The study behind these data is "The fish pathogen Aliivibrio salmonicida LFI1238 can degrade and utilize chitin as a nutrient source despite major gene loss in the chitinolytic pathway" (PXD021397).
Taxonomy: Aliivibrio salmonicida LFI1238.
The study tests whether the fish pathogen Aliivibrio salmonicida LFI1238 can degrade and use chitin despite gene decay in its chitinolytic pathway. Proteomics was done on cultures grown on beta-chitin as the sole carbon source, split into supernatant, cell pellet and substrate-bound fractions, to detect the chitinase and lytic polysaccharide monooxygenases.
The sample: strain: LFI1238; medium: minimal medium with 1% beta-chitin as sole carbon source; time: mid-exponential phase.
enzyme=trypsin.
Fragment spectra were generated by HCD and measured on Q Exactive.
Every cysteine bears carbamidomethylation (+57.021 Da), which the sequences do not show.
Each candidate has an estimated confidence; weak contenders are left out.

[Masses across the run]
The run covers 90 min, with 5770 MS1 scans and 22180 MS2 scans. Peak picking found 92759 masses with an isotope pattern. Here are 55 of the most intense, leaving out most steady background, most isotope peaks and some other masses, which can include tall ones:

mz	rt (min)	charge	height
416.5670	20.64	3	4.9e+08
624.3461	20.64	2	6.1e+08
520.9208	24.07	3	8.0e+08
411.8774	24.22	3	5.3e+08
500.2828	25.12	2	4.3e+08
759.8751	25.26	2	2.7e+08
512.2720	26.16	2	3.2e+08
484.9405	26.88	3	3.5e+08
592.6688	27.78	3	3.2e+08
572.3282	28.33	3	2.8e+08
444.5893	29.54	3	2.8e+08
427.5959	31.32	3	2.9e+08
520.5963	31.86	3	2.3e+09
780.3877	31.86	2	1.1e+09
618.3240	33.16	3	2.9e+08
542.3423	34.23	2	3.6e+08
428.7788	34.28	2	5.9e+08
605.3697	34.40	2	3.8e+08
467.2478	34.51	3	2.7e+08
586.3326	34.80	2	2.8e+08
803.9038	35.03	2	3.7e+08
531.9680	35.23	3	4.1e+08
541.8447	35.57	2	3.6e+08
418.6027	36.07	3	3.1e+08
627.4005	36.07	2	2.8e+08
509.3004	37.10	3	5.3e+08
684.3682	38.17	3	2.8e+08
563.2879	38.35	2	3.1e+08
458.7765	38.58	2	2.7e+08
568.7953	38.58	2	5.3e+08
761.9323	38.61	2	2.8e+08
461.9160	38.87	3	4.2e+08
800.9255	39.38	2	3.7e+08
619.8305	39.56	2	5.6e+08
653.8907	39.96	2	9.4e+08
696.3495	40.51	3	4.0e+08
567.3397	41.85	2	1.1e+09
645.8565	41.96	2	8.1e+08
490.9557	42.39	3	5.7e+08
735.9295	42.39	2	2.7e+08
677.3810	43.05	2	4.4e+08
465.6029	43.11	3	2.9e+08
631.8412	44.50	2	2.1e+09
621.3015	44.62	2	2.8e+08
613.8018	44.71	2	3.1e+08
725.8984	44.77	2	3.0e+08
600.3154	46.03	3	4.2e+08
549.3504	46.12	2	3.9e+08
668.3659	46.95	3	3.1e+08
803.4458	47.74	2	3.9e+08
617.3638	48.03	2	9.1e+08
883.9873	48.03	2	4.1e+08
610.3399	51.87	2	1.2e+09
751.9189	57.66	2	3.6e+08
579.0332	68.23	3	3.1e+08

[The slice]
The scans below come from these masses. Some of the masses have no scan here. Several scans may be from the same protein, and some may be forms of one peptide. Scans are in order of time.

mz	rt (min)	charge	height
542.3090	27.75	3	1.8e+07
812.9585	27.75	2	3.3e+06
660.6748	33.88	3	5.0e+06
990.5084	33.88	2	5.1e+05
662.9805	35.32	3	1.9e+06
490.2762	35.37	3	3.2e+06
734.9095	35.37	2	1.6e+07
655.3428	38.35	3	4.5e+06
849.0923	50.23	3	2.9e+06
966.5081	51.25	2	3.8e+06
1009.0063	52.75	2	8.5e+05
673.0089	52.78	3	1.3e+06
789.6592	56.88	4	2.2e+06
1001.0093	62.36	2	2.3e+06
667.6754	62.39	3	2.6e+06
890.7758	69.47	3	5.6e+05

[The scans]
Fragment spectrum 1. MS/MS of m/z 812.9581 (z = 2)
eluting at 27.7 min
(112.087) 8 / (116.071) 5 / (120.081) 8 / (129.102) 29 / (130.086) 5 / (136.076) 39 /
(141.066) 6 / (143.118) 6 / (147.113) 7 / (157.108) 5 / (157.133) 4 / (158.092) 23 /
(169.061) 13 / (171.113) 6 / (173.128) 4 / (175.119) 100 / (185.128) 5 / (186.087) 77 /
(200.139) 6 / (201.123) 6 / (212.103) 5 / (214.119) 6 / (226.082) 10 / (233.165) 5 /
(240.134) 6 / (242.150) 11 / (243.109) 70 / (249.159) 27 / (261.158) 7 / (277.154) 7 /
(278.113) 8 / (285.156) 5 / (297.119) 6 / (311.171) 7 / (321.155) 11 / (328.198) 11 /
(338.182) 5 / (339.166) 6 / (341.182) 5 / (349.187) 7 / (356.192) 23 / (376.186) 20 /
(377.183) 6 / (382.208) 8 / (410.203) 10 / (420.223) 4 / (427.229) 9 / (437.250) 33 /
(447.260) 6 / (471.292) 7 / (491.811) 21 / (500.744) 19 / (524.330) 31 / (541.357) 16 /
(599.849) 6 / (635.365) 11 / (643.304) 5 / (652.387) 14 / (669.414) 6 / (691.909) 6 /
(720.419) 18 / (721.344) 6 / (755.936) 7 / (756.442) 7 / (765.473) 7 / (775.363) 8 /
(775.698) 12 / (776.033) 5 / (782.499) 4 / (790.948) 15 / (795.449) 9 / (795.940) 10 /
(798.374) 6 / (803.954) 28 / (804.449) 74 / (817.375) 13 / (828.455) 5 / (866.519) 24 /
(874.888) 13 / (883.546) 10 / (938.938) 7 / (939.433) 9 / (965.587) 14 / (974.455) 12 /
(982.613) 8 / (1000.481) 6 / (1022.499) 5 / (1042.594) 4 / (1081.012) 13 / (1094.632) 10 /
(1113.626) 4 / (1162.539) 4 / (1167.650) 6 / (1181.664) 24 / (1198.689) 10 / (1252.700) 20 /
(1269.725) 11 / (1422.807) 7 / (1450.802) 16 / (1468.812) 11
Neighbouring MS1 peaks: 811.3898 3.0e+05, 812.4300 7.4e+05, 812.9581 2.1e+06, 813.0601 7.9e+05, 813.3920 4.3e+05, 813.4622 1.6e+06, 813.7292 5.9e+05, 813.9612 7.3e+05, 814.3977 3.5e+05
Top hit: NAGLASEVTLQPLRR
Confidence: very high
Annotated peaks:
112.09: immonium R-NH3
143.12: internal GL-CO
157.11: y1-H2O
157.13: internal LA-CO
158.09: a2
169.06: b2-NH3
171.11: internal GL
173.13: internal VT-CO
175.12: y1
185.13: internal LA
186.09: b2
201.12: internal VT
226.08: b3-NH3
242.15: internal LQ
243.11: b3
328.20: a4
338.18: b4-H2O
339.17: b4-NH3
356.19: b4
410.20: b5-NH3
427.23: b5
491.81: y8^2
524.33: y4-NH3
541.36: y4
599.85: y10^2
635.37: y11^2
643.30: b7
652.39: y5-NH3
669.41: y5
691.91: y12^2
720.42: y13^2
755.94: y14^2
756.44: y14^2 M+1
765.47: y6-NH3
782.50: y6
803.95: precursor-H2O^2
804.45: precursor-NH3^2
866.52: y7-NH3
883.55: y7
965.59: y8-NH3
982.61: y8
1094.63: y9-NH3
1181.66: y10-NH3
1198.69: y10
1252.70: y11-NH3
1269.73: y11
1422.81: y13-NH3
1450.80: b14

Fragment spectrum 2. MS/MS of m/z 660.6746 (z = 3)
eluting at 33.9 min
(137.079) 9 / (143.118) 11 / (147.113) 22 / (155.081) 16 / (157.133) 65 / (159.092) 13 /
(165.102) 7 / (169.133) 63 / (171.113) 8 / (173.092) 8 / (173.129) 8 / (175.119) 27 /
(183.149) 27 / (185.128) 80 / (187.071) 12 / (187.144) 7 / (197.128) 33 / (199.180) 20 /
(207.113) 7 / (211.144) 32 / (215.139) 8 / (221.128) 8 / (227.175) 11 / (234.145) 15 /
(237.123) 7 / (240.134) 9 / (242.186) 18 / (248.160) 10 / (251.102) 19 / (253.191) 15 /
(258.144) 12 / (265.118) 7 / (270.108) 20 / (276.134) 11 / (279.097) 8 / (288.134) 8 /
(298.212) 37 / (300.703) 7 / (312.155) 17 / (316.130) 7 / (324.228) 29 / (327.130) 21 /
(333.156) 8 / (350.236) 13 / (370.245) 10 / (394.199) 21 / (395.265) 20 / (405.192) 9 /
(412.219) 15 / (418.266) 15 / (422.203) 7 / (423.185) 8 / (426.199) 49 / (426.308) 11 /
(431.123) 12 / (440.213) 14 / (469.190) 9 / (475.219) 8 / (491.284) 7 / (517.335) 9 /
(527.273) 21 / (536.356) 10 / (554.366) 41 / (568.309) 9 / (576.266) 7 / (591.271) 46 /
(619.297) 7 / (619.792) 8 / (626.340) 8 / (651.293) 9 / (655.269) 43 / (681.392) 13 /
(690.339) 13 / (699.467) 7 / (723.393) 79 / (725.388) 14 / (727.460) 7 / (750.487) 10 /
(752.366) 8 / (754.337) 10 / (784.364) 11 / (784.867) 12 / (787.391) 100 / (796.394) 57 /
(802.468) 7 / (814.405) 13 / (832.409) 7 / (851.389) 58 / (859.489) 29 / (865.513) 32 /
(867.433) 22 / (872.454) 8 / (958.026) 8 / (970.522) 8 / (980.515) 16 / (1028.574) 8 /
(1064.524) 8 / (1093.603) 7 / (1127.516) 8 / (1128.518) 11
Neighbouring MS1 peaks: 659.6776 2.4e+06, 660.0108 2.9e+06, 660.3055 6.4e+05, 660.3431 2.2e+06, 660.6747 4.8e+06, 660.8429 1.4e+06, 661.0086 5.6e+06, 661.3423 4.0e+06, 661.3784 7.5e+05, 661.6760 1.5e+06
Top hit: ALLKQPVDYTPVWM[+15.9949]M[+15.9949]R
Confidence: very high
Annotated peaks:
157.13: a2
159.09: immonium W
175.12: y1
185.13: b2
298.21: b3
312.16: internal PVD
370.25: internal LKQ
394.20: y6-CH4SO^2
405.19: y3-CH4SO
426.20: y6^2
426.31: b4
440.21: internal QPVD
469.19: y3
475.22: internal PVDY
536.36: b5-H2O
554.37: b5
576.27: internal PVDYT
591.27: y4-CH4SO
655.27: y4
690.34: y5-CH4SO
750.49: b7
754.34: y5
787.39: y6-CH4SO
851.39: y6
865.51: b8
1028.57: b9

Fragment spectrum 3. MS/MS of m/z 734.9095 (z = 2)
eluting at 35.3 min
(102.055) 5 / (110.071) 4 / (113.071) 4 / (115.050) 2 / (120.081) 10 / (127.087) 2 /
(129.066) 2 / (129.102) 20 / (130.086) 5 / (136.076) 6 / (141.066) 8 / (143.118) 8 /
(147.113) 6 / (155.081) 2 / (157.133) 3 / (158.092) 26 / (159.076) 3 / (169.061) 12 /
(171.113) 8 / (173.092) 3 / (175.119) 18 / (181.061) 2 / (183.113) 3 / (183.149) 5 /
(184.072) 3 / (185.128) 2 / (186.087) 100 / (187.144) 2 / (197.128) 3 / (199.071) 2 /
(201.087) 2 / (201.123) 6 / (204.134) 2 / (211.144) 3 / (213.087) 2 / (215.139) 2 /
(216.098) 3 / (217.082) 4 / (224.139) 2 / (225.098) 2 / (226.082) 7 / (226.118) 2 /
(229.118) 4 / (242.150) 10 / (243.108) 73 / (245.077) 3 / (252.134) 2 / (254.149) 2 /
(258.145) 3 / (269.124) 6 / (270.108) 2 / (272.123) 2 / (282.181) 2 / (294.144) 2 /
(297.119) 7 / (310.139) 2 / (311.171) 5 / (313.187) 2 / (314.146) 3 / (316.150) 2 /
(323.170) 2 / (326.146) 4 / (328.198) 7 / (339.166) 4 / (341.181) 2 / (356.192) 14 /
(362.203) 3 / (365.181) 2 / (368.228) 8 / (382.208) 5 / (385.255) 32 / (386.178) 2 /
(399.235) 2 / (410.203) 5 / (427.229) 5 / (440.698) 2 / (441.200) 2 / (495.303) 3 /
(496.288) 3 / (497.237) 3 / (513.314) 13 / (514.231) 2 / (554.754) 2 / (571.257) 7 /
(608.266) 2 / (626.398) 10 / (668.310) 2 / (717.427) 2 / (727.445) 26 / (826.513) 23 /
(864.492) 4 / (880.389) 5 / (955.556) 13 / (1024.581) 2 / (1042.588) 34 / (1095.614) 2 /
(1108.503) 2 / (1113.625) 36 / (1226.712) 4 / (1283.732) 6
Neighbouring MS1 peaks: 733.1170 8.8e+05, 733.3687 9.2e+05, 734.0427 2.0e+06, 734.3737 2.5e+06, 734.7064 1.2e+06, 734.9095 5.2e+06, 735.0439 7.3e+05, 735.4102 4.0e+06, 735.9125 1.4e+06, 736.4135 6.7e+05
Relative to scan 1, this peptide measures about 156.10 Da lighter. The peaks in common include scan 1's b2, b3, b4, b5 and y1. Moved by the same mass: scan 1's y4 to 385.26 (y3 here), y5 to 513.31 (y4 here), y6 to 626.40 (y5 here), y7 to 727.45 (y6 here), y8 to 826.51 (y7 here).
Top hit: NAGLASEVTLQPLR
Confidence: very high
Annotated peaks:
102.06: immonium E
129.07: internal AG
141.07: internal AS-H2O
143.12: internal GL-CO
157.13: internal LA-CO
158.09: a2
159.08: internal AS
169.06: b2-NH3
171.11: internal GL
175.12: y1
183.11: internal VT-H2O
183.15: internal PL-CO
185.13: internal LA
186.09: b2
187.14: internal TL-CO
197.13: internal TL-H2O
199.07: internal SE-H2O
201.12: internal VT
211.14: internal PL
215.14: internal TL
217.08: internal SE
225.10: b3-H2O
226.08: b3-NH3
226.12: internal QP
229.12: internal EV
242.15: internal LQ
243.11: b3
313.19: internal AGLA
316.15: internal SEV
328.20: a4
339.17: b4-NH3
356.19: b4
368.23: y3-NH3
385.26: y3
399.24: a5
410.20: b5-NH3
427.23: b5
495.30: y4-H2O
496.29: y4-NH3
497.24: b6-NH3
513.31: y4
626.40: y5
727.45: y6
826.51: y7
955.56: y8
1024.58: y9-H2O
1042.59: y9
1095.61: y10-H2O
1113.63: y10
1226.71: y11
1283.73: y12

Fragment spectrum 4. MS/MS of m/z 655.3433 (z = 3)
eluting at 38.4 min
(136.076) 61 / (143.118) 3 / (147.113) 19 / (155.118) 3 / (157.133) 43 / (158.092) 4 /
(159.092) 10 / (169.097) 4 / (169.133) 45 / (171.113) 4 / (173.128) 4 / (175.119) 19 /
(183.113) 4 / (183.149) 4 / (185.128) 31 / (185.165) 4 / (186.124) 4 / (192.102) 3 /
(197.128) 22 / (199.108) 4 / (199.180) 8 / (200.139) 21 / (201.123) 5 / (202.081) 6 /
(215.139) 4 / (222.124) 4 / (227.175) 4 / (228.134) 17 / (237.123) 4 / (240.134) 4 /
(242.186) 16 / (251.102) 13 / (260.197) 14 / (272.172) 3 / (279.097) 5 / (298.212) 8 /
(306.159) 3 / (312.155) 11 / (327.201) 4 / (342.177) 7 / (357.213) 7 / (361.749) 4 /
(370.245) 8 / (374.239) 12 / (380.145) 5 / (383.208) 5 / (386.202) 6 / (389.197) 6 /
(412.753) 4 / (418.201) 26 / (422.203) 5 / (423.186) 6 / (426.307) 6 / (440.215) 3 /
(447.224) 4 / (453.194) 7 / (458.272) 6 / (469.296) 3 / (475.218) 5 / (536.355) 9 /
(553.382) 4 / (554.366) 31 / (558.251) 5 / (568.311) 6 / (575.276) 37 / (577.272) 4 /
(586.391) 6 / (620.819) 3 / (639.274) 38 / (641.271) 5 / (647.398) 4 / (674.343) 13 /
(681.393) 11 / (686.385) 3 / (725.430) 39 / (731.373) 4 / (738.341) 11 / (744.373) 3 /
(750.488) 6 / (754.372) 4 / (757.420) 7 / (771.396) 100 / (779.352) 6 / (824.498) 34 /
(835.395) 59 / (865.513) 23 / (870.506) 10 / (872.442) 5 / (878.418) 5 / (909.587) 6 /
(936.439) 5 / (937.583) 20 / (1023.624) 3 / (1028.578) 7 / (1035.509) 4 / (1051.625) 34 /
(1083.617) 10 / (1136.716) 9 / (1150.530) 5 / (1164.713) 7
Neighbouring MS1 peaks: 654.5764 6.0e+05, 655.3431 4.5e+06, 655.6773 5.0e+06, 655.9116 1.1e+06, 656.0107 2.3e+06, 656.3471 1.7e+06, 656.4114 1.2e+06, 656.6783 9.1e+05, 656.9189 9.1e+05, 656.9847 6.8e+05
Against scan 2, this peptide measures about 15.99 Da lighter. Recurring here: that scan's b2, b3, b4, b5, b7, b8, b9 and y1. Moved by the same mass, divided by the ion's charge: scan 2's y3 to 453.19, y4 to 639.27, y5 to 738.34, y6 to 835.40, y6^2 to 418.20.
Top hit: ALLKQPVDYTPVWM[+15.9949]MR
Confidence: high
Other candidates: ALLKQPVDYTPVWMM[+15.9949]R [very low]
Annotated peaks for the first candidate:
136.08: immonium Y
157.13: a2
158.09: y1-NH3
159.09: immonium W
175.12: y1
185.13: b2
298.21: b3
306.16: y2
312.16: internal PVD
370.25: internal LKQ
380.15: internal DYT
383.21: internal PVW
386.20: y6-CH4SO^2
389.20: y3-CH4SO
418.20: y6^2
426.31: b4
440.22: internal QPVD
453.19: y3
475.22: internal PVDY
536.36: b5-H2O
554.37: b5
575.28: y4-CH4SO
639.27: y4
674.34: y5-CH4SO
738.34: y5
750.49: b7
771.40: y6-CH4SO
835.40: y6
865.51: b8
872.44: y7-CH4SO
936.44: y7
1028.58: b9
1035.51: y8-CH4SO
1150.53: y9-CH4SO

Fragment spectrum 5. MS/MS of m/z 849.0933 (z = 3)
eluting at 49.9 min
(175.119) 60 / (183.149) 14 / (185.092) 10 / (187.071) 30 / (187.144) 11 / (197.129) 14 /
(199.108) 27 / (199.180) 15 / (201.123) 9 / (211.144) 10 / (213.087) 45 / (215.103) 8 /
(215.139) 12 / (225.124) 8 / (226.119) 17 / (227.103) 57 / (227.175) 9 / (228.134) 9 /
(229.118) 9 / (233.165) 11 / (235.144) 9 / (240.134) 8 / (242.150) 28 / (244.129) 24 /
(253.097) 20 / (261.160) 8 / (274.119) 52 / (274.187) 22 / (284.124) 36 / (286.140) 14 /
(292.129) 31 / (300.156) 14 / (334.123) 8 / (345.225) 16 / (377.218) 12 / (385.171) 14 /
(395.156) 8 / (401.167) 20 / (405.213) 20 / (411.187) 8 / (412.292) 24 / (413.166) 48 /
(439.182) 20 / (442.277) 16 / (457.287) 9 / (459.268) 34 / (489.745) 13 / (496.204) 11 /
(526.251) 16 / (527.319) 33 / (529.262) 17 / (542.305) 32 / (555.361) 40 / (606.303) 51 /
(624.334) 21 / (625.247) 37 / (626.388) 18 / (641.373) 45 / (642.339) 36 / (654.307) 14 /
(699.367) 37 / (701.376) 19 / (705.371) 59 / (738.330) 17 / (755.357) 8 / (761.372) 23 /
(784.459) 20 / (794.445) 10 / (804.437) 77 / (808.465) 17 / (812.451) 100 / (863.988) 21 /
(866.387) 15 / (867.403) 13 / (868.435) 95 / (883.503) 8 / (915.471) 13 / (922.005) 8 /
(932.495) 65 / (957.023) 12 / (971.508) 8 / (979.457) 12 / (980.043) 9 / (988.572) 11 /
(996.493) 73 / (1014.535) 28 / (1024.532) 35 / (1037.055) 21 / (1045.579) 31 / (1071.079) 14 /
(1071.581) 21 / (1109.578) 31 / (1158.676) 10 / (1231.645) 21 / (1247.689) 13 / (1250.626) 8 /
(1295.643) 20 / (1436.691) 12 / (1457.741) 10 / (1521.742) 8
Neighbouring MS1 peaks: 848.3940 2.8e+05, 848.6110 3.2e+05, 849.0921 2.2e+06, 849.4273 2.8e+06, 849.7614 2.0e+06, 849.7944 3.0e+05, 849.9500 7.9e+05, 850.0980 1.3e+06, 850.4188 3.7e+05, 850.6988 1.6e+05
Top hit: ADVDKIGIPDPEGELQYVM[+15.9949]NAVR
Confidence: very high
Annotated peaks:
175.12: y1
187.07: b2
274.19: y2
284.12: internal PEG
286.14: b3
300.16: internal GEL
345.23: y3
401.17: b4
405.21: internal LQY
412.29: internal KIGI
413.17: internal PEGE
439.18: internal PDPE
459.27: y4
496.20: internal PDPEG
526.25: internal PEGEL
529.26: b5
542.31: y5-CH4SO
606.30: y5
624.33: b6-H2O
625.25: internal PDPEGE
641.37: y6-CH4SO
642.34: b6
654.31: internal PEGELQ
699.37: b7
705.37: y6
761.37: y13^2
784.46: a8
794.45: b8-H2O
804.44: y7-CH4SO
812.45: b8
868.44: y7
932.50: y8-CH4SO
996.49: y8
1024.53: b10
1045.58: y9-CH4SO
1109.58: y9
1231.65: y11-CH4SO
1250.63: b12
1295.64: y11
1436.69: b14
1457.74: y13-CH4SO
1521.74: y13

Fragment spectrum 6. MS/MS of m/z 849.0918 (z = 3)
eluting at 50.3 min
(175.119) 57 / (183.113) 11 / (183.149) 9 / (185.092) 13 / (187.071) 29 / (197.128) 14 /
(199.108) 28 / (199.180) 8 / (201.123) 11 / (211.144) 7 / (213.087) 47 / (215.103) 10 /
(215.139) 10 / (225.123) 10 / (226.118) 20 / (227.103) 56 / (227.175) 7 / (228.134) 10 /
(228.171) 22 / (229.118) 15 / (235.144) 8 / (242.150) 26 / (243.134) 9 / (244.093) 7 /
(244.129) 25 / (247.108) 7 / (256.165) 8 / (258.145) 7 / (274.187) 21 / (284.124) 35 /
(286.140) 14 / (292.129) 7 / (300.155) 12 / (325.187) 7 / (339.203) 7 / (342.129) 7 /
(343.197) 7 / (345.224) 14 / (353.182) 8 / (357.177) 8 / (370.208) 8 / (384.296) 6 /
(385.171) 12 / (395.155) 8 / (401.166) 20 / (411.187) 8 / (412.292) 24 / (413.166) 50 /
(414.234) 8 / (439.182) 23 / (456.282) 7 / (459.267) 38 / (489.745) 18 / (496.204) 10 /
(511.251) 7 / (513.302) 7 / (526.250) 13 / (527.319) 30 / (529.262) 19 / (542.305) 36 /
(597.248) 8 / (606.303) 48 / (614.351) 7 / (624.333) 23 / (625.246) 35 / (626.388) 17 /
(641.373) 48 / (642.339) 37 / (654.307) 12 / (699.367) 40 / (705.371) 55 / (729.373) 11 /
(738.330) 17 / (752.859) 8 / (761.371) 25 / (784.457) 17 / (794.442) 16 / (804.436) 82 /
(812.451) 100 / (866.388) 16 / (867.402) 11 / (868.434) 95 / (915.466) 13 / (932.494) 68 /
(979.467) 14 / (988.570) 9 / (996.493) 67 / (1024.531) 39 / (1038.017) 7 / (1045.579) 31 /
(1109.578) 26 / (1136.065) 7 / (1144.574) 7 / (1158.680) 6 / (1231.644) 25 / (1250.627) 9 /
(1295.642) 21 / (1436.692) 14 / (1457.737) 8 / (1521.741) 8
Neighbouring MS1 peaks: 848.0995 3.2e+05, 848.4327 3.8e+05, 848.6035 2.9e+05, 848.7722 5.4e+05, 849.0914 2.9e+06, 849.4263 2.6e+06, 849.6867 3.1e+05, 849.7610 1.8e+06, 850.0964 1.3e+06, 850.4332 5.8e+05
The same precursor as scan 5 and at about the same time. The peaks in common include scan 5's y5, y6, y7, y8, y9, y11, y13 and y13^2.
Top hit: ADVDKIGIPDPEGELQYVM[+15.9949]NAVR
Confidence: very high
Annotated peaks:
175.12: y1
183.15: internal IP-CO
185.09: internal PD-CO
187.07: b2
199.11: internal PE-CO
211.14: internal IP
213.09: internal PD
215.10: internal DV
215.14: internal EL-CO
225.12: internal EL-H2O
227.10: internal PE
242.15: internal LQ
243.13: internal EL
244.13: internal DK
258.15: a3
274.19: y2
284.12: internal PEG
286.14: b3
292.13: internal QY
300.16: internal GEL
342.13: internal DPE
343.20: internal VDK
345.22: y3
401.17: b4
412.29: internal KIGI
413.17: internal PEGE
414.23: internal DKIG
439.18: internal PDPE
456.28: internal VDKI
459.27: y4
496.20: internal PDPEG
511.25: b5-H2O
526.25: internal PEGEL
529.26: b5
542.31: y5-CH4SO
606.30: y5
624.33: b6-H2O
625.25: internal PDPEGE
641.37: y6-CH4SO
654.31: internal PEGELQ
699.37: b7
705.37: y6
729.37: y13-CH4SO^2
752.86: y13-NH3^2
761.37: y13^2
784.46: a8
794.44: b8-H2O
804.44: y7-CH4SO
812.45: b8
868.43: y7
932.49: y8-CH4SO
979.47: y8-NH3
996.49: y8
1024.53: b10
1045.58: y9-CH4SO
1109.58: y9
1231.64: y11-CH4SO
1250.63: b12
1295.64: y11
1436.69: b14
1457.74: y13-CH4SO
1521.74: y13

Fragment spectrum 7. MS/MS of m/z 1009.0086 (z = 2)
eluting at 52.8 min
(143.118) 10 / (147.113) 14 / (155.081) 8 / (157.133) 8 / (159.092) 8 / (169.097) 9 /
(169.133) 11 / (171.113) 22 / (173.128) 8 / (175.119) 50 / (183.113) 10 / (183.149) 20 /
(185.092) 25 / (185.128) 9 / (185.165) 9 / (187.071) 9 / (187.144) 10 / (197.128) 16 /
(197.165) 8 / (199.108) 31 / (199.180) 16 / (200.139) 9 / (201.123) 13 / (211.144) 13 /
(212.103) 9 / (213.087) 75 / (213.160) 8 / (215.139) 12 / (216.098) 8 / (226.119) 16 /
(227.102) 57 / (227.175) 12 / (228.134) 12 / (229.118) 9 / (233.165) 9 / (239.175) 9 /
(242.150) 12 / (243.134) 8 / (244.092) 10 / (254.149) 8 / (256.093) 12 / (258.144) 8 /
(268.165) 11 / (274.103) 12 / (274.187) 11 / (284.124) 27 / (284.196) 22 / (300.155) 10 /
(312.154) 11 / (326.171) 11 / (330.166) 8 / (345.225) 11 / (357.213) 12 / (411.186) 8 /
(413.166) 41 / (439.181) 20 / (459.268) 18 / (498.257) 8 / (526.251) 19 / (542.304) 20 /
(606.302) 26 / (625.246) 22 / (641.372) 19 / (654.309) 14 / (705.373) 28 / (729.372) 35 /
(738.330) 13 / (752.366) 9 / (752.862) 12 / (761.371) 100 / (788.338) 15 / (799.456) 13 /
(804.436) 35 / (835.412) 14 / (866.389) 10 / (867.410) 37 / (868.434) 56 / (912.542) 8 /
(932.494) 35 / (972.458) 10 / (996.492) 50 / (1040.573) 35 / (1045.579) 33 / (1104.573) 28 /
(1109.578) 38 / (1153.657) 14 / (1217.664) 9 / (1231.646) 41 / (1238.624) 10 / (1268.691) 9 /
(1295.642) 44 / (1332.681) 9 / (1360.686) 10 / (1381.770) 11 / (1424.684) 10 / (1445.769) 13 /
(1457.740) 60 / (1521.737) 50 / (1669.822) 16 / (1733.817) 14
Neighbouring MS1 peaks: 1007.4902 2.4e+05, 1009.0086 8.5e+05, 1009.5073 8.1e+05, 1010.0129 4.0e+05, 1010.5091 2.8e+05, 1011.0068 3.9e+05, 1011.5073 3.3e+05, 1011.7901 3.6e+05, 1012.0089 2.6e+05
Compared with scan 6, the neutral mass is about 528.25 Da lighter. Shared peaks include scan 6's y5, y6, y7, y8, y9, y11, y13 and y13^2. Shifted by that mass: scan 6's b7 to 171.11 (b2 here), b8 to 284.20 (b3 here).
Top hit: IGIPDPEGELQYVM[+15.9949]NAVR
Confidence: very high
Annotated peaks:
143.12: a2
171.11: b2
175.12: y1
268.17: internal GIP
274.19: y2
284.12: internal PEG
284.20: b3
300.16: internal GEL
326.17: internal IPD
345.23: y3
413.17: internal PEGE
439.18: internal PDPE
459.27: y4
526.25: internal PEGEL
542.30: y5-CH4SO
606.30: y5
625.25: internal PDPEGE
641.37: y6-CH4SO
654.31: internal PEGELQ
705.37: y6
729.37: y13-CH4SO^2
752.37: y13-H2O^2
752.86: y13-NH3^2
761.37: y13^2
804.44: y7-CH4SO
835.41: y15-CH4SO^2
867.41: y15^2
868.43: y7
932.49: y8-CH4SO
996.49: y8
1045.58: y9-CH4SO
1109.58: y9
1231.65: y11-CH4SO
1238.62: y10
1295.64: y11
1360.69: y12-CH4SO
1424.68: y12
1457.74: y13-CH4SO
1521.74: y13
1669.82: y15-CH4SO
1733.82: y15

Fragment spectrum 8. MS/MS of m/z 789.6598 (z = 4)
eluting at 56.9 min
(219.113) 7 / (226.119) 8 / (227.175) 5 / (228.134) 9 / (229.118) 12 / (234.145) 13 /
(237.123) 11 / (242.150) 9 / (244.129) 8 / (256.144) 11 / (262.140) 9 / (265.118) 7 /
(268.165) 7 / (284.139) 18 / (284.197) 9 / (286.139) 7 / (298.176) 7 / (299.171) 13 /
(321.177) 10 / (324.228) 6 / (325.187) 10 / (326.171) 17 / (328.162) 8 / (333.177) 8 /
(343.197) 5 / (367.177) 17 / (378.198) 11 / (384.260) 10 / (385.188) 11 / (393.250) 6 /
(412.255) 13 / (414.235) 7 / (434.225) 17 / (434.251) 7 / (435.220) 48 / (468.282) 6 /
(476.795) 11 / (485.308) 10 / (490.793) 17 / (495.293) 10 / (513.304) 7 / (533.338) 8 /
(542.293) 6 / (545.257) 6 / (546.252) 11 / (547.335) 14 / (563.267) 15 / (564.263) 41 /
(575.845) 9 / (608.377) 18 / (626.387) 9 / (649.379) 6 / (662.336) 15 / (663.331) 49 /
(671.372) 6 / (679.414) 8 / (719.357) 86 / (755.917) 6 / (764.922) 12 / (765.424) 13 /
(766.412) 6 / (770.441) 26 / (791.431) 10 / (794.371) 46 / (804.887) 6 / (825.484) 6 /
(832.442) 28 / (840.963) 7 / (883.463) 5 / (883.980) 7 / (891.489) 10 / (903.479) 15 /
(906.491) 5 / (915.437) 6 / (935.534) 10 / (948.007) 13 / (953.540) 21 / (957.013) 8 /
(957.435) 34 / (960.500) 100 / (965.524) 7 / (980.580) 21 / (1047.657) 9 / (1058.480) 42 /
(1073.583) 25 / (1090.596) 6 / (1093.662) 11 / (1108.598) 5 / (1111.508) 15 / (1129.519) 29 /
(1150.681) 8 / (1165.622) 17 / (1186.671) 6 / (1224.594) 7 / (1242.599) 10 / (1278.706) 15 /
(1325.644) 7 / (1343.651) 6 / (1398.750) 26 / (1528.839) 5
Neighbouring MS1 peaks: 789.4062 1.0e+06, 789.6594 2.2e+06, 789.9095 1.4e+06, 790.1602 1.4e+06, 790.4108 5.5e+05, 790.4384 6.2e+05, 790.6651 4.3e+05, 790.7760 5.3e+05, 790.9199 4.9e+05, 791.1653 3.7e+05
Top hit: KDLKGEVPLIGFSGSPWTLATYMVEGGSSK as its M+1 isotope
Confidence: very high
Annotated peaks:
226.12: b2-H2O
227.18: internal LI
229.12: internal DL
234.15: y2
237.12: internal TY-CO
244.13: b2
256.14: internal PW-CO
265.12: internal TY
284.14: internal PW
284.20: internal LIG
286.14: internal GEV
321.18: y3
324.23: internal PLI
326.17: internal EVP
367.18: internal PWT-H2O
378.20: y4
385.19: internal PWT
414.24: internal DLKG
434.25: b8^2
435.22: y5
468.28: b4-NH3
485.31: b4
490.79: b9^2
546.25: y6-H2O
547.34: b10^2
564.26: y6
575.85: b11^2
649.38: b12^2
663.33: y7
671.37: b6
755.92: b15-H2O^2
764.92: b15^2
765.42: b15^2 M+1
770.44: b7
794.37: y8
804.89: y15-H2O^2
906.49: b17^2
948.01: b18-H2O^2
957.01: b18^2
957.44: y9
980.58: b9
1058.48: y10
1090.60: b21-H2O^2
1093.66: b10
1111.51: y11-H2O
1129.52: y11
1150.68: b11
1224.59: y12-H2O
1242.60: y12
1325.64: y13-H2O
1343.65: y13
1528.84: b15

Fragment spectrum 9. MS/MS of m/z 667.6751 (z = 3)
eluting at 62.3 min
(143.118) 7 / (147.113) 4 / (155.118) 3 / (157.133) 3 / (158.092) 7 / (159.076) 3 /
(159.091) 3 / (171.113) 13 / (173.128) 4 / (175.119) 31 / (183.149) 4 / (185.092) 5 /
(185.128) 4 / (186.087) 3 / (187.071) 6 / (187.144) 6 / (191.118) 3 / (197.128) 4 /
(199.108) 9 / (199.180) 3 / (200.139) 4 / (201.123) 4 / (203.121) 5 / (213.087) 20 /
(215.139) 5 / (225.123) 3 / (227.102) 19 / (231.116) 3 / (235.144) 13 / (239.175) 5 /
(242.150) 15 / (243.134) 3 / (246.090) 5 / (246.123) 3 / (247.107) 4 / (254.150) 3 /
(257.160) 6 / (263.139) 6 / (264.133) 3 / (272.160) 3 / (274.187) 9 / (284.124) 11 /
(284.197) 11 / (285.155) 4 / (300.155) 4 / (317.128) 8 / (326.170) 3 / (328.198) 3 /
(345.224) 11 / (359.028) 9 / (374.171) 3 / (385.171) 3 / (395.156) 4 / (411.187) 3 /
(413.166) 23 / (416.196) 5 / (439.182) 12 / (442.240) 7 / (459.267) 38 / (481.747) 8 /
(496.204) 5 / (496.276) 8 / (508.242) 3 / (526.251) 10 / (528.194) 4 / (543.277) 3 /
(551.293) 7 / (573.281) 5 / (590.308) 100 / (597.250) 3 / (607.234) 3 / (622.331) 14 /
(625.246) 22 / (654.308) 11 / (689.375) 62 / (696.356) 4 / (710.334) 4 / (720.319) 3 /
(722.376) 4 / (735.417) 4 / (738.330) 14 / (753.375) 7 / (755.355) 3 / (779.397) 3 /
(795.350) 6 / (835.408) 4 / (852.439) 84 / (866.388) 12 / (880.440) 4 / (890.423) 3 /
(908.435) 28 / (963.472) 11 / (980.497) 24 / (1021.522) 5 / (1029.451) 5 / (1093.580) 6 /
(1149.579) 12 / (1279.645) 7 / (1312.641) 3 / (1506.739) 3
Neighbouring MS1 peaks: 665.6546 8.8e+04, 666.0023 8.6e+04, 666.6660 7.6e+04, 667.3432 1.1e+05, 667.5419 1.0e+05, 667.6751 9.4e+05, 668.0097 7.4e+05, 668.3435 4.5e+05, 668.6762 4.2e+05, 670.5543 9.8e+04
Compared with scan 7, this peptide measures about 16.00 Da lighter. The peaks in common include scan 7's b2, b3, y1, y2, y3 and y4. Moved by the same mass: that scan's y5 to 590.31, y6 to 689.38, y7 to 852.44, y8 to 980.50, y9 to 1093.58.
Top hit: IGIPDPEGELQYVMNAVR
Confidence: very high
Annotated peaks:
143.12: a2
158.09: y1-NH3
159.08: internal EG-CO
171.11: b2
175.12: y1
185.09: internal PD-CO
186.09: internal NA
187.07: internal EG
199.11: internal PE-CO
203.12: internal VM-CO
213.09: internal PD
215.14: internal EL-CO
225.12: internal EL-H2O
227.10: internal PE
231.12: internal VM
235.14: internal YV-CO
242.15: internal LQ
243.13: internal EL
246.09: internal MN
257.16: y2-NH3
263.14: internal YV
274.19: y2
284.12: internal PEG
284.20: b3
285.16: internal NAV
300.16: internal GEL
317.13: internal MNA
326.17: internal IPD
328.20: y3-NH3
345.22: y3
413.17: internal PEGE
416.20: internal VMNA
439.18: internal PDPE
442.24: y4-NH3
459.27: y4
496.20: internal PDPEG
496.28: b5
526.25: internal PEGEL
573.28: y5-NH3
590.31: y5
625.25: internal PDPEGE
654.31: internal PEGELQ
689.38: y6
722.38: b7
753.38: y13^2
779.40: b8
835.41: y7-NH3
852.44: y7
880.44: a9
890.42: b9-H2O
908.44: b9
963.47: y8-NH3
980.50: y8
1021.52: b10
1093.58: y9
1149.58: b11
1279.65: y11
1312.64: b12

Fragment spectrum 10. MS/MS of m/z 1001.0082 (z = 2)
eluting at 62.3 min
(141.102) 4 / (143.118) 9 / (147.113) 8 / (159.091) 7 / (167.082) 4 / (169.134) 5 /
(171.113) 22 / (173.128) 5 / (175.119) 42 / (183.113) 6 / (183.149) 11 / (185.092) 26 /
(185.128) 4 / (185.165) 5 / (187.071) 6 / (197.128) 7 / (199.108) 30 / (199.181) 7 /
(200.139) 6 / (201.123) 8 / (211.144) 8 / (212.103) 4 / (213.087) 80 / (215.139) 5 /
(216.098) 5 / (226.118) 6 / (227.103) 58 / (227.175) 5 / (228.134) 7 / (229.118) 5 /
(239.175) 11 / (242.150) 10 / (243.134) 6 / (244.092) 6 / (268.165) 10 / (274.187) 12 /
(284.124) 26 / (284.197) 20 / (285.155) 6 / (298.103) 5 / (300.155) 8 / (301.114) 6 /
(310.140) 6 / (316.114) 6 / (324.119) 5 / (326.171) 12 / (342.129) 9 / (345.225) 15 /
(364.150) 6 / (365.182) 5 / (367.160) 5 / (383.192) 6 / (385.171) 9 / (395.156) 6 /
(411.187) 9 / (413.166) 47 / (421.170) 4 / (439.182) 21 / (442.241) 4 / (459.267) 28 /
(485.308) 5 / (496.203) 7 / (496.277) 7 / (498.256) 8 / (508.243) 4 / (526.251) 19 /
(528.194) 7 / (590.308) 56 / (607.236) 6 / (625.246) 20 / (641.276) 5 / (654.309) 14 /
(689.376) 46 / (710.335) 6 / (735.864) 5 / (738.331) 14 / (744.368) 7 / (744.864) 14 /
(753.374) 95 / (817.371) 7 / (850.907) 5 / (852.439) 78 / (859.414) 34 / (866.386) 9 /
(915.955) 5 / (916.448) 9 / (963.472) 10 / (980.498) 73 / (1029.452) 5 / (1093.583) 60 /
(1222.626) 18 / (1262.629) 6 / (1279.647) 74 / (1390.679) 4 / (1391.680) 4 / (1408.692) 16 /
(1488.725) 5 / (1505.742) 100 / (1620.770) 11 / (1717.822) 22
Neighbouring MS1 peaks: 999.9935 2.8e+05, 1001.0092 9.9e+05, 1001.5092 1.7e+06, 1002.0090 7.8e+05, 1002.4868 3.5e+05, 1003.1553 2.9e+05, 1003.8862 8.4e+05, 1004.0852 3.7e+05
The same neutral mass as scan 9, in a different charge state and at about the same time. Recurring here: scan 9's y4, y5, y6, y7, y8, y9, y11 and y13^2.
Top hit: IGIPDPEGELQYVMNAVR
Confidence: very high
Annotated peaks:
143.12: a2
171.11: b2
175.12: y1
183.15: internal IP-CO
185.09: internal PD-CO
187.07: internal EG
199.11: internal PE-CO
211.14: internal IP
213.09: internal PD
215.14: internal EL-CO
227.10: internal PE
242.15: internal LQ
243.13: internal EL
268.17: internal GIP
274.19: y2
284.12: internal PEG
284.20: b3
285.16: internal NAV
298.10: internal EGE-H2O
300.16: internal GEL
310.14: internal PDP
316.11: internal EGE
324.12: internal DPE-H2O
326.17: internal IPD
342.13: internal DPE
345.23: y3
383.19: internal GIPD
413.17: internal PEGE
439.18: internal PDPE
442.24: y4-NH3
459.27: y4
496.20: internal PDPEG
496.28: b5
526.25: internal PEGEL
590.31: y5
625.25: internal PDPEGE
654.31: internal PEGELQ
689.38: y6
744.37: y13-H2O^2
744.86: y13-NH3^2
753.37: y13^2
850.91: y15-NH3^2
852.44: y7
859.41: y15^2
915.96: y16^2
963.47: y8-NH3
980.50: y8
1093.58: y9
1222.63: y10
1262.63: y11-NH3
1279.65: y11
1390.68: y12-H2O
1391.68: y12-H2O M+1
1408.69: y12
1488.73: y13-NH3
1505.74: y13
1620.77: y14
1717.82: y15

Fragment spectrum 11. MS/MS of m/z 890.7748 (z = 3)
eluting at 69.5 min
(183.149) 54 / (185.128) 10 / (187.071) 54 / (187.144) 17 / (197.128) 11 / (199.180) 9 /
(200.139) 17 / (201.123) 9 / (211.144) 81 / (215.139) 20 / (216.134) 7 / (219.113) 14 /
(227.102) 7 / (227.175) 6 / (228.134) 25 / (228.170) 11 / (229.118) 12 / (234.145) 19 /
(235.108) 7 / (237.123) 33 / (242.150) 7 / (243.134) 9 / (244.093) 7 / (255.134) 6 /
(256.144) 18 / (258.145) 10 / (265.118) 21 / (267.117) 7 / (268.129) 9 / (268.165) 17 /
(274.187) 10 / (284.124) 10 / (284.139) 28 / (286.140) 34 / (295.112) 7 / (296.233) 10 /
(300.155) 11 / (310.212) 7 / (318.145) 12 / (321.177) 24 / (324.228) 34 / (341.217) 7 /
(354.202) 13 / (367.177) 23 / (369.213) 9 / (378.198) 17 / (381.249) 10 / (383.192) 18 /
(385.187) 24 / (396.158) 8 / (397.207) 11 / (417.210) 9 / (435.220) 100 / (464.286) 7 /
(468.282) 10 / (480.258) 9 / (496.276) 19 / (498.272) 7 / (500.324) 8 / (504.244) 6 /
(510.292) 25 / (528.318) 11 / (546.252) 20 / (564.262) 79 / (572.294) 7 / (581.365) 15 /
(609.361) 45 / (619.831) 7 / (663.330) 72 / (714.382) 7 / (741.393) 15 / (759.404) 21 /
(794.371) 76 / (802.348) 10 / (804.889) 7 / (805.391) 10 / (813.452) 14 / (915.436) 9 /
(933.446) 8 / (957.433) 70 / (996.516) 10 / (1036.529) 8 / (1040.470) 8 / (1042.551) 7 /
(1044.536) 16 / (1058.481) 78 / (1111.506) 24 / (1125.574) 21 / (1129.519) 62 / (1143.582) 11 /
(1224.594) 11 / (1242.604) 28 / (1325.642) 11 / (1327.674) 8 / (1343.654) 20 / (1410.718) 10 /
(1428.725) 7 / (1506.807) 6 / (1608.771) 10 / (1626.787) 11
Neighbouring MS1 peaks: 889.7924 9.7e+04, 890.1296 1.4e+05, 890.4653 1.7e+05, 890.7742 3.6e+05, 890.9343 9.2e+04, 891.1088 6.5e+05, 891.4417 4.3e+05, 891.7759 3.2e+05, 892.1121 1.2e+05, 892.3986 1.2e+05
Top hit: GEVPLIGFSGSPWTLATYMVEGGSSK
Confidence: very high
Annotated peaks:
183.15: internal PL-CO
185.13: internal LA
187.07: b2
187.14: internal TL-CO
197.13: internal VP
199.18: internal LI-CO
201.12: internal EV-CO
211.14: internal PL
215.14: internal TL
216.13: y2-H2O
227.18: internal LI
229.12: internal EV
234.15: y2
235.11: internal FS
237.12: internal TY-CO
244.09: internal EGG
256.14: internal PW-CO
258.15: a3
265.12: internal TY
267.12: internal YM-CO
268.13: b3-H2O
284.14: internal PW
286.14: b3
295.11: internal YM
310.21: internal VPL
321.18: y3
324.23: internal PLI
367.18: internal PWT-H2O
378.20: y4
381.25: internal PLIG
383.19: b4
385.19: internal PWT
396.16: internal TYM
417.21: y5-H2O
435.22: y5
468.28: a5
496.28: b5
498.27: internal PWTL
528.32: internal PLIGF
546.25: y6-H2O
564.26: y6
581.37: a6
609.36: b6
663.33: y7
794.37: y8
804.89: y15-H2O^2
805.39: y15-H2O^2 M+1
813.45: b8
957.43: y9
1040.47: y10-H2O
1044.54: b11
1058.48: y10
1111.51: y11-H2O
1129.52: y11
1224.59: y12-H2O
1242.60: y12
1325.64: y13-H2O
1327.67: b13
1343.65: y13
1428.73: b14
1608.77: y15-H2O
1626.79: y15

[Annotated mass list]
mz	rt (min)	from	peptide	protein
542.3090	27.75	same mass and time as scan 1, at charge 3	NAGLASEVTLQPLRR	hemE
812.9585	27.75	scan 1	NAGLASEVTLQPLRR	hemE
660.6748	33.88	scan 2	ALLKQPVDYTPVWM[+15.9949]M[+15.9949]R	hemE
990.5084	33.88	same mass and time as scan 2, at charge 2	ALLKQPVDYTPVWM[+15.9949]M[+15.9949]R	hemE
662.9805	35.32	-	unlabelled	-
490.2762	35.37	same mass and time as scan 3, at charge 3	NAGLASEVTLQPLR	hemE
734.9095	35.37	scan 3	NAGLASEVTLQPLR	hemE
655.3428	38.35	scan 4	ALLKQPVDYTPVWM[+15.9949]MR (site uncertain)	hemE
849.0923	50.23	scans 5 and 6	ADVDKIGIPDPEGELQYVM[+15.9949]NAVR	hemE
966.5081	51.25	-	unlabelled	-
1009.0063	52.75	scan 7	IGIPDPEGELQYVM[+15.9949]NAVR	hemE
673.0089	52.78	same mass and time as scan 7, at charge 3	IGIPDPEGELQYVM[+15.9949]NAVR	hemE
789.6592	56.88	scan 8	KDLKGEVPLIGFSGSPWTLATYMVEGGSSK as its M+1 isotope	hemE
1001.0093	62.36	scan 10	IGIPDPEGELQYVMNAVR	hemE
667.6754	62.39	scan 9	IGIPDPEGELQYVMNAVR	hemE
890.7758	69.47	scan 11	GEVPLIGFSGSPWTLATYMVEGGSSK	hemE

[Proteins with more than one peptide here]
- Scans 1, 2, 3, 4, 5, 6, 7, 8, 9, 10 and 11: 7 peptides of Uroporphyrinogen decarboxylase (hemE, B6ENB7). These scans cover residues 12-27, 52-66, 107-129 and 133-162 of its 355 residues.